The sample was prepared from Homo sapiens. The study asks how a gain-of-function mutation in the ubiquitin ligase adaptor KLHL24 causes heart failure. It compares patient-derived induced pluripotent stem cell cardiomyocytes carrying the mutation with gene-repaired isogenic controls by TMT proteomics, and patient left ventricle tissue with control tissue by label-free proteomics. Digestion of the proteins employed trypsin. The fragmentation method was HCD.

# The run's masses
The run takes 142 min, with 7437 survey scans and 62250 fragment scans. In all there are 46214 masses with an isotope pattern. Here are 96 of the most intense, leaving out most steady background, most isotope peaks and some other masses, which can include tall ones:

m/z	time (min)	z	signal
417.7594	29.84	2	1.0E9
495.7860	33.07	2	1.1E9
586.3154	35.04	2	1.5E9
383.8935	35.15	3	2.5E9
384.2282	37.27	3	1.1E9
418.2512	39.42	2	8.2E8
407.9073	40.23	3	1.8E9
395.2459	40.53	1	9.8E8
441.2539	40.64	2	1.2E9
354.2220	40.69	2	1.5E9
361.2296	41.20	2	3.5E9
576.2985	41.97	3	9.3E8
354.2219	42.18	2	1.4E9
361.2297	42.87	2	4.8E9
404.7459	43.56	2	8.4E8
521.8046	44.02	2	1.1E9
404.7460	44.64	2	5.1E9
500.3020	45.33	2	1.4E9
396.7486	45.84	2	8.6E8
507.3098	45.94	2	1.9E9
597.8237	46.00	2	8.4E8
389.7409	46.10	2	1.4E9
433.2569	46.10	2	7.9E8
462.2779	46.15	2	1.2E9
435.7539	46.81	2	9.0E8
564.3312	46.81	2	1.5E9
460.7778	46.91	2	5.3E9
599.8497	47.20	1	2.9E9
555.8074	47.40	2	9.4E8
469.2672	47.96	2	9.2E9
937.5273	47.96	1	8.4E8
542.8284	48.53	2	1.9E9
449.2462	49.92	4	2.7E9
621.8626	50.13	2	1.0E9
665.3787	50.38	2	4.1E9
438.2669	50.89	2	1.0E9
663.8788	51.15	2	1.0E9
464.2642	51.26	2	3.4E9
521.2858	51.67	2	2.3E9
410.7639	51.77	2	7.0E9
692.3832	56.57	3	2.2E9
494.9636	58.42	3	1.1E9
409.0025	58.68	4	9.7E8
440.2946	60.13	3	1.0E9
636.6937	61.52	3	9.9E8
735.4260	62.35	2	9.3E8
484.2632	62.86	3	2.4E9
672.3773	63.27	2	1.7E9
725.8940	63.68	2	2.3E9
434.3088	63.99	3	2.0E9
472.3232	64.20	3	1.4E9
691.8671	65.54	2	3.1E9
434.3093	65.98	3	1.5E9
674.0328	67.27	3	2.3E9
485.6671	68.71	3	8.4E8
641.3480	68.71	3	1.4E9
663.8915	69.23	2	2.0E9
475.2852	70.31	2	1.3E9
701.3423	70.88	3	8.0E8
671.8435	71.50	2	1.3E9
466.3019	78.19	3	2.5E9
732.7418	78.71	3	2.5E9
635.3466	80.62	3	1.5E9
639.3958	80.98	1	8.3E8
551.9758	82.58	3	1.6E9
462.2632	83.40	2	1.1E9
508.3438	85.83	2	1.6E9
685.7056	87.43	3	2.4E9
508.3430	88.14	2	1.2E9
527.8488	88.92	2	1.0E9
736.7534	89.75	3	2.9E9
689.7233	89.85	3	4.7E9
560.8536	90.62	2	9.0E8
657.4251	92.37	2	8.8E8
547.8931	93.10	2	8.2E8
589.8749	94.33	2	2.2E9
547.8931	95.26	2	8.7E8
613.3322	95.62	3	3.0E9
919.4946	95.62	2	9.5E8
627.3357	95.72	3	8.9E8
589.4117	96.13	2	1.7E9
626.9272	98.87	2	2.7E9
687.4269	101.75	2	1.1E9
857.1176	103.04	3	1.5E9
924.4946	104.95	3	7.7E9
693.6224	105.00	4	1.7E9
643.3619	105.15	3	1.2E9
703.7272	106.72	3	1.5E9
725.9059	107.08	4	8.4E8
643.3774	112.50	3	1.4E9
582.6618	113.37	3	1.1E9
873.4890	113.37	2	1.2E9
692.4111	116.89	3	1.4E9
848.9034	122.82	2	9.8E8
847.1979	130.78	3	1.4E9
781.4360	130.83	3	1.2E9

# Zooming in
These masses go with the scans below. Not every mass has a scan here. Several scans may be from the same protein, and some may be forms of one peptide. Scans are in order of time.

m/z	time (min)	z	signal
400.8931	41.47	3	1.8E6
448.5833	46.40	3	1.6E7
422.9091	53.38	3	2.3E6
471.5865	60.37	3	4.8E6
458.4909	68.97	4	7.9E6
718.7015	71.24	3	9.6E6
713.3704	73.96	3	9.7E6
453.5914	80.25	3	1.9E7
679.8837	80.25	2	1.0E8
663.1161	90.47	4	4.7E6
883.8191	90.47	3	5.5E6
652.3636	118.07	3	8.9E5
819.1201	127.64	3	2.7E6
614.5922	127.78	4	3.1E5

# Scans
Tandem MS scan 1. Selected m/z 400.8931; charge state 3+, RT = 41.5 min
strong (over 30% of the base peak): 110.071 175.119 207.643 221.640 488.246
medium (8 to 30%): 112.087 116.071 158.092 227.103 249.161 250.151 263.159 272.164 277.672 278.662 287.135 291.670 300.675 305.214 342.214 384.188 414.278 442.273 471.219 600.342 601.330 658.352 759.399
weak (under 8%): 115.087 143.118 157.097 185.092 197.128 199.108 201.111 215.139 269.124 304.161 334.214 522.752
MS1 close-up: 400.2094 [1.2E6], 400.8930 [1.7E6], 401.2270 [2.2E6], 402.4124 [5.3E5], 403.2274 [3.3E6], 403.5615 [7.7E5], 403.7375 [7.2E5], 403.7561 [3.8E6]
Proposed peptide: [+304.2071]-HTGISPER
P(correct): 99%
Peak assignments: y1 at 175.12, imm H at 110.07, y4 at 488.25, b1++ at 221.64, b1 at 442.27, whole tag at 305.21, y6 at 658.35, b3-H2O++ at 291.67, y3-NH3 at 384.19, y1-NH3 at 158.09, b2-H2O++ at 263.16, a1 at 414.28, imm R-NH3 at 112.09, y5 at 601.33, y7 at 759.40, y2-NH3 at 287.14, b2++ at 272.16, b3++ at 300.68, PE internal at 227.10, b3 at 600.34, y4-NH3 at 471.22, y3++ at 201.11, PE-CO internal at 199.11, y2 at 304.16, SP internal at 185.09, SP-CO internal at 157.10

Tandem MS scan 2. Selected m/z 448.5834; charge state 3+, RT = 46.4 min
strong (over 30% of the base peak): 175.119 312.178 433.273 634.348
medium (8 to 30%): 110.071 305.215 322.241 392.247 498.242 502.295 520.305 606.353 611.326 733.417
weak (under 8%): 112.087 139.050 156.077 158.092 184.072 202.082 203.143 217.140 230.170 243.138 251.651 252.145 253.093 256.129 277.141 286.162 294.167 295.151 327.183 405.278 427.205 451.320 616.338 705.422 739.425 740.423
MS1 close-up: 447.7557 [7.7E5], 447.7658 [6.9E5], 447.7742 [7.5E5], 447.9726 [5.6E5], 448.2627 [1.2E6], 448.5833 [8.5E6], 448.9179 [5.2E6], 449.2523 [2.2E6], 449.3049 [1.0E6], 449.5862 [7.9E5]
Proposed peptide: [+304.2071]-QSNVIADHR
P(correct): 99%
Peak assignments: y2 at 312.18, b3 at 634.35, b1 at 433.27, y1 at 175.12, y4 at 498.24, y5 at 611.33, b2 at 520.31, whole tag at 305.22, imm H at 110.07, b2-H2O at 502.30, a3 at 606.35, b4 at 733.42, y2-H2O at 294.17, y2-NH3 at 295.15, a4 at 705.42, a1 at 405.28, y1-NH3 at 158.09, b3-H2O at 616.34, SN internal at 202.08, y3 at 427.21, DH internal at 253.09, imm R-NH3 at 112.09, SN-H2O internal at 184.07

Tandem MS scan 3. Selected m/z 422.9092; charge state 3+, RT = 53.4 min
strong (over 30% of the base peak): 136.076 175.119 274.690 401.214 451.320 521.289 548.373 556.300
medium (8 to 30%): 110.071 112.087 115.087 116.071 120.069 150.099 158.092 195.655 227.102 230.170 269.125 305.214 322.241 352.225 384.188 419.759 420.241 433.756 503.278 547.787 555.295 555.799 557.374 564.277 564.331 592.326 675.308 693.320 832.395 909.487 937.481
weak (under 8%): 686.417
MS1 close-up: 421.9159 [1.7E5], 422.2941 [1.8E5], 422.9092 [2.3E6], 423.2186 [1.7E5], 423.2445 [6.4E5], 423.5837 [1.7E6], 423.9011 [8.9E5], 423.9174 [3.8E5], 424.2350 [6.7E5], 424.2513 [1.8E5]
Proposed peptide: [+304.2071]-IREYPER
P(correct): 98%
Peak assignments: y1 at 175.12, imm Y at 136.08, y3 at 401.21, whole tag at 305.21, y4 at 564.28, y5 at 693.32, imm R-NH3 at 112.09, y6-NH3 at 832.40, y1-NH3 at 158.09, y3-NH3 at 384.19, b4++ at 433.76, b3++ at 352.23, b2-NH3 at 557.37, y5-H2O at 675.31, b3-NH3 at 686.42

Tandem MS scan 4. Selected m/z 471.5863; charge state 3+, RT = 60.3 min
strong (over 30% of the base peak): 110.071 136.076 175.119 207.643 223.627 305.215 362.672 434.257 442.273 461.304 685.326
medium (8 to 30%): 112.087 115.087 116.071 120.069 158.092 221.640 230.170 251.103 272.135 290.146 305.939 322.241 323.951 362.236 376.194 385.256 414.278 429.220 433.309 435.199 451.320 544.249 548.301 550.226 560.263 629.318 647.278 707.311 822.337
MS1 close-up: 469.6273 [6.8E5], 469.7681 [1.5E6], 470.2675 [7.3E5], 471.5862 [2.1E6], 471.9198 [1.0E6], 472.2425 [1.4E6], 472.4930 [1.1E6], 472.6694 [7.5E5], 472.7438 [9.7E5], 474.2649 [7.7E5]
Proposed peptide: [+304.2071]-GVIDYDRDR
P(correct): 99%
Peak assignments: y1 at 175.12, imm Y at 136.08, y5++ at 362.67, y3++ at 223.63, b2 at 461.30, whole tag at 305.22, b1 at 362.24, imm R-NH3 at 112.09, y6-NH3 at 822.34, y5-NH3 at 707.31, y1-NH3 at 158.09, y4-NH3 at 544.25, y2 at 290.15, YDR internal at 435.20, DYDR internal at 550.23, a2 at 433.31, y3-NH3 at 429.22, y2-H2O at 272.14

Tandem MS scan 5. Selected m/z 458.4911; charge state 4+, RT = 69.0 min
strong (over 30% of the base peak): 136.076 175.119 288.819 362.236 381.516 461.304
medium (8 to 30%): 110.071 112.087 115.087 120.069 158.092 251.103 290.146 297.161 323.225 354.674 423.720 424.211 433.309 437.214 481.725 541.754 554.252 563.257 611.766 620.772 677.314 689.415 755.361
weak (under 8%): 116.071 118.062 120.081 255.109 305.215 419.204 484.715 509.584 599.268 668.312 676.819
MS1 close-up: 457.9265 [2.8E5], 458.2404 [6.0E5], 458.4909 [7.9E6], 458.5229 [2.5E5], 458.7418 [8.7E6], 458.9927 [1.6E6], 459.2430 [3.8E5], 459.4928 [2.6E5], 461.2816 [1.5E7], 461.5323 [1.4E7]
Compared with scan 4, the neutral mass is about 418.20 Da heavier. The peaks in common include that scan's b1, b2, y1 and y2.
Proposed peptide: [+304.2071]-GVIDYDRDRFDR
P(correct): 99%
Peak assignments: y1 at 175.12, b1 at 362.24, y8+++ at 381.52, imm Y at 136.08, b2 at 461.30, y6+++ at 288.82, a2 at 433.31, y8-NH3++ at 563.26, y4++ at 297.16, y7-NH3++ at 481.73, imm R-NH3 at 112.09, y9-NH3++ at 620.77, y6-NH3++ at 424.21, y10-NH3++ at 677.31, y3 at 437.21, y6-H2O++ at 423.72, b4 at 689.42, y1-NH3 at 158.09, y2 at 290.15, y5++ at 354.67, y3-H2O at 419.20, imm F at 120.08, whole tag at 305.22, y10-H2O++ at 676.82

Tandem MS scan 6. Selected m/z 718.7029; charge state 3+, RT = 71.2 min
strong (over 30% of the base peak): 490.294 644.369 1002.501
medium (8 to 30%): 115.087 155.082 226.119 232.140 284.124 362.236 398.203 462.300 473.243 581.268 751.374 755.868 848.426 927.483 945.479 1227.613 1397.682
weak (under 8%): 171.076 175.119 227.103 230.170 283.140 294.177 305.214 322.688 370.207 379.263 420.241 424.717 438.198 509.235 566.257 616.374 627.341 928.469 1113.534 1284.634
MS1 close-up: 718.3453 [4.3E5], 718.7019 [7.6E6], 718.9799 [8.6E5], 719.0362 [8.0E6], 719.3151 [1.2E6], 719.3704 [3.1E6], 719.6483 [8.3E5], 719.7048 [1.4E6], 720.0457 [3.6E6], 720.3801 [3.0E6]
Proposed peptide: [+304.2071]-GQPGP[+15.9949]P[+15.9949]GPQGPPGIGYEGR
P(correct): 90%
Peak assignments: b2 at 490.29, b4 at 644.37, y10 at 1002.50, y8 at 848.43, y9 at 945.48, a2 at 462.30, b1 at 362.24, y5 at 581.27, PG internal at 155.08, y2 at 232.14, GP[+15.9949]P[+15.9949] internal at 284.12, y14 at 1397.68, b7 at 927.48, y7 at 751.37, y12 at 1227.61, QP internal at 226.12, y15++ at 755.87, y9++ at 473.24, y13 at 1284.63, P[+15.9949]P[+15.9949] internal at 227.10, P[+15.9949]P[+15.9949]GPQ internal at 509.24, y11-NH3 at 1113.53, y1 at 175.12, QPG internal at 283.14, a4 at 616.37, y8++ at 424.72, whole tag at 305.21, b4-NH3 at 627.34, PGP[+15.9949]P[+15.9949]G internal at 438.20, GP[+15.9949] internal at 171.08, P[+15.9949]P[+15.9949]GPQG internal at 566.26

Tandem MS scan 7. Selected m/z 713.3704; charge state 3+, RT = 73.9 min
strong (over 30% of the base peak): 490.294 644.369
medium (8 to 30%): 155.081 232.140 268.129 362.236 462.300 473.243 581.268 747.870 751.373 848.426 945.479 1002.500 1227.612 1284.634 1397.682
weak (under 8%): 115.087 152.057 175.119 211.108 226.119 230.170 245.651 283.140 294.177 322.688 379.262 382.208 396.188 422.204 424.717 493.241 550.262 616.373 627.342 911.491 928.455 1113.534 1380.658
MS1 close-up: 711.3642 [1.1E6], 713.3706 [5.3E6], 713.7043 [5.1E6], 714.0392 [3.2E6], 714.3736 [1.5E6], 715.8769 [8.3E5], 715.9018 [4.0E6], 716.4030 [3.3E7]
Relative to scan 6, the neutral mass is about 16.00 Da lighter. The peaks in common include that scan's y8, y8++, y9, y9++, y10, y12, y13 and y14. Shifted by that mass, divided by the ion's charge: scan 6's b7 to 911.49, y15++ to 747.87.
Proposed peptide: [+304.2071]-GQPGPP[+15.9949]GPQGPPGIGYEGR
P(correct): 90%
Peak assignments: b2 at 490.29, b4 at 644.37, y10 at 1002.50, y9 at 945.48, y8 at 848.43, y14 at 1397.68, b1 at 362.24, y5 at 581.27, PG internal at 155.08, a2 at 462.30, y2 at 232.14, GPP[+15.9949] internal at 268.13, y12 at 1227.61, y7 at 751.37, y15++ at 747.87, y9++ at 473.24, y13 at 1284.63, QP internal at 226.12, b7 at 911.49, y1 at 175.12, QPG internal at 283.14, PP[+15.9949] internal at 211.11, PGPP[+15.9949]G internal at 422.20, y11-NH3 at 1113.53, a4 at 616.37, y10-NH3++ at 493.24, y9-NH3 at 928.46, y8++ at 424.72, b4-NH3 at 627.34, y14-NH3 at 1380.66, P[+15.9949]GPQ internal at 396.19, PP[+15.9949]GPQG internal at 550.26

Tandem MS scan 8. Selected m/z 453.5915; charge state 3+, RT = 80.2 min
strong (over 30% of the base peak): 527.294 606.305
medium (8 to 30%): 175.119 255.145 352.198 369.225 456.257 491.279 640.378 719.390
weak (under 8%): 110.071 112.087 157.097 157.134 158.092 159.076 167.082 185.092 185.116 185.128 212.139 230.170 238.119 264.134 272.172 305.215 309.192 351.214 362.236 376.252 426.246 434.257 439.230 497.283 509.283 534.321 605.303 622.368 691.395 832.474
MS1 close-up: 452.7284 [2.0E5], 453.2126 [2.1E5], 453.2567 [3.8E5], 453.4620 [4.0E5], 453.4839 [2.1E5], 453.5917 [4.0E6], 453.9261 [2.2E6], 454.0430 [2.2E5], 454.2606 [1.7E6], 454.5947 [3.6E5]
Proposed peptide: [+304.2071]-ADDILASPPR
P(correct): 99%
Peak assignments: b3 at 606.31, y5 at 527.29, b4 at 719.39, y4 at 456.26, y3-NH3 at 352.20, y3 at 369.23, y1 at 175.12, y6 at 640.38, b2 at 491.28, y2-NH3 at 255.15, y2 at 272.17, y5-H2O at 509.28, b1 at 376.25, SP-CO internal at 157.10, a4 at 691.40, y3++ at 185.12, SP internal at 185.09, LA-CO internal at 157.13, LA internal at 185.13, whole tag at 305.22, AS internal at 159.08, imm R-NH3 at 112.09, y4-NH3 at 439.23, y3-H2O at 351.21, y1-NH3 at 158.09, SP-H2O internal at 167.08, b5 at 832.47, y6-H2O at 622.37

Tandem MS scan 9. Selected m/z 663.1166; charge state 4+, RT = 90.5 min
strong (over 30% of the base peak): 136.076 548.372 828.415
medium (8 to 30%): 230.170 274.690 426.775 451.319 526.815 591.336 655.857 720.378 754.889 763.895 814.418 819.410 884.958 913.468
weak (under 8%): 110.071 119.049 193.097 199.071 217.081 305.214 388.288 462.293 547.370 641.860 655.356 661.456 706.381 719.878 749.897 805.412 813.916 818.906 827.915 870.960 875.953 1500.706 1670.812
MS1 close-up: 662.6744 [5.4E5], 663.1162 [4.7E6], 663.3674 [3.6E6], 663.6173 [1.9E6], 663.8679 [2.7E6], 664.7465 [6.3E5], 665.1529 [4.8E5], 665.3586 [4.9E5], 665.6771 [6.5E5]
Proposed peptide: [+304.2071]-K[+304.2071]DAEEEESELGYIPK[+304.2071]
P(correct): 99%
Peak assignments: y2 at 548.37, imm Y at 136.08, b9++ at 828.42, y2++ at 274.69, y1 at 451.32, b7++ at 720.38, b8++ at 763.90, b6++ at 655.86, b11++ at 913.47, b5++ at 591.34, b9-H2O++ at 819.41, b8-H2O++ at 754.89, b4++ at 526.82, b10++ at 884.96, b2++ at 426.78, whole tag at 305.21, b3++ at 462.29, ES-H2O internal at 199.07, ES internal at 217.08, y3 at 661.46, b10-H2O++ at 875.95

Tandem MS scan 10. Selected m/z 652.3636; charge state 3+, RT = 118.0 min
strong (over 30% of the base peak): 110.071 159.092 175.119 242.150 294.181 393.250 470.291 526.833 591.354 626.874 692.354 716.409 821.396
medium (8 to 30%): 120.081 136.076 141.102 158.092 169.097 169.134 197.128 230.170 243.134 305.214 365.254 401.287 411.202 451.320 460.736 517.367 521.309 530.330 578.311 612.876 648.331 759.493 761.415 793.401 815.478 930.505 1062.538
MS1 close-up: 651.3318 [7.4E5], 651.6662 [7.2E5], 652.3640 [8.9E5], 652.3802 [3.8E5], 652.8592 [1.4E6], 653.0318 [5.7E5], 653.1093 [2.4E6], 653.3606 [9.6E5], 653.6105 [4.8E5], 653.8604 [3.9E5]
Proposed peptide: [+304.2071]-GTDNEVAALQPPVVQL
P(correct): 85%
Close rivals: something unlisted (15%)
Peak assignments: b5 at 821.40, b4 at 692.35, y2-H2O at 242.15, b3 at 578.31, y2-NH3 at 243.13, a5 at 793.40, whole tag at 305.21, b8 at 1062.54

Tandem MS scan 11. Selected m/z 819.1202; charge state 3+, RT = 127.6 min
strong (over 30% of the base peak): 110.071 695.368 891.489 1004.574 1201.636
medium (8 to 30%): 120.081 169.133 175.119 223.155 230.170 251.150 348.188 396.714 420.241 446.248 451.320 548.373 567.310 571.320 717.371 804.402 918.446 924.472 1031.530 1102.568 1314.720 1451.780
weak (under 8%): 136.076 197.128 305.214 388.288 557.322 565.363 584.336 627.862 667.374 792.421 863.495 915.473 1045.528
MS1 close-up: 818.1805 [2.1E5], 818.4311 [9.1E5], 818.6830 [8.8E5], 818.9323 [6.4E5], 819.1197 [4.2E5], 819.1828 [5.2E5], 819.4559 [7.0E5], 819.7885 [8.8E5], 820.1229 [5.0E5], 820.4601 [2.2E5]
Proposed peptide: [+304.2071]-DFQPVLHLVALNSPLSGGMR
P(correct): 99%
Peak assignments: imm H at 110.07, b3 at 695.37, b6 at 1004.57, b5 at 891.49, y12 at 1201.64, y11 at 1102.57, b7++ at 571.32, y13 at 1314.72, LH internal at 251.15, LH-CO internal at 223.16, PV-CO internal at 169.13, b2 at 567.31, b1 at 420.24, y9 at 918.45, y10 at 1031.53, imm F at 120.08, y1 at 175.12, y7 at 717.37, y8 at 804.40, y14 at 1451.78, a5 at 863.50, b8++ at 627.86, PV internal at 197.13, whole tag at 305.21, a3 at 667.37, b4 at 792.42

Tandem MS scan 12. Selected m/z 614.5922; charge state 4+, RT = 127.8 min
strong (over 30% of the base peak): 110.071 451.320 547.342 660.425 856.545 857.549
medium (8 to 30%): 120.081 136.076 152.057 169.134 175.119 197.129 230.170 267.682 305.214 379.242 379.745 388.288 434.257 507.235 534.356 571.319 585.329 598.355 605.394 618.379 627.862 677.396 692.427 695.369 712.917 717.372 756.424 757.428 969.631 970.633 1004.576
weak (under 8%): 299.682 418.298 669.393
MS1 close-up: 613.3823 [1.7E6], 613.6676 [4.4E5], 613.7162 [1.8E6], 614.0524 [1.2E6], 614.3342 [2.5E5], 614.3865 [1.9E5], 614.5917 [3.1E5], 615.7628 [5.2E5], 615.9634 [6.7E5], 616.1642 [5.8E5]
The same neutral mass as scan 11, in a different charge state and at about the same time. Shared peaks include that scan's b3, b6, b7++, b8++, y1 and y7.
Proposed peptide: [+304.2071]-DFQPVLHLVALNSPLSGGMR
P(correct): 90%
Peak assignments: imm H at 110.07, imm F at 120.08, y5 at 507.24, whole tag at 305.21, b7++ at 571.32, b3 at 695.37, y7 at 717.37, y1 at 175.12, b8++ at 627.86, b10++ at 712.92, b9++ at 677.40, b6 at 1004.58
Further peaks fit a co-eluting peptide: [+304.2071]-ELLPVLISAM[+15.9949]K[+304.2071], 3+, precursor 613.38. Ions: y1 at 451.32, b2 at 547.34, y2 at 598.36, b3 at 660.43, y3 at 669.39, y4 at 756.42, b5 at 856.55, b6 at 969.63

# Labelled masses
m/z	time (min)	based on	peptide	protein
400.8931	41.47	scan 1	[+304.2071]-HTGISPER	USP11
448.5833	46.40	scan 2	[+304.2071]-QSNVIADHR	YLPM1
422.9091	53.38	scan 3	[+304.2071]-IREYPER	YLPM1
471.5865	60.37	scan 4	[+304.2071]-GVIDYDRDR	YLPM1
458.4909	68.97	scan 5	[+304.2071]-GVIDYDRDRFDR	YLPM1
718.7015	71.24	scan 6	[+304.2071]-GQPGP[+15.9949]P[+15.9949]GPQGPPGIGYEGR	COL18A1
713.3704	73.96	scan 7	[+304.2071]-GQPGPP[+15.9949]GPQGPPGIGYEGR	COL18A1
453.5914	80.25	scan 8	[+304.2071]-ADDILASPPR	COL18A1
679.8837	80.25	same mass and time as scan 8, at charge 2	[+304.2071]-ADDILASPPR	COL18A1
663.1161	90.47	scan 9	[+304.2071]-K[+304.2071]DAEEEESELGYIPK[+304.2071]	YLPM1
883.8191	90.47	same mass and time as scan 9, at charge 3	[+304.2071]-K[+304.2071]DAEEEESELGYIPK[+304.2071]	YLPM1
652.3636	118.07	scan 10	[+304.2071]-GTDNEVAALQPPVVQL	COL18A1
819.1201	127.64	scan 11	[+304.2071]-DFQPVLHLVALNSPLSGGMR	COL18A1
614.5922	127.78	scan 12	[+304.2071]-DFQPVLHLVALNSPLSGGMR	COL18A1

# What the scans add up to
- Scans 2, 3, 4, 5 and 9: 5 peptides of YLP motif-containing protein 1 (YLPM1, P49750). These scans cover residues 1373-1379, 1699-1707, 1724-1735 and 2028-2042 of its 2146 residues.
- Scans 6, 7, 8, 10, 11 and 12: 4 peptides of Collagen alpha-1(XVIII) chain (COL18A1, P39060). These scans cover residues 1380-1398, 1497-1512, 1533-1542 and 1576-1595 of its 1754 residues.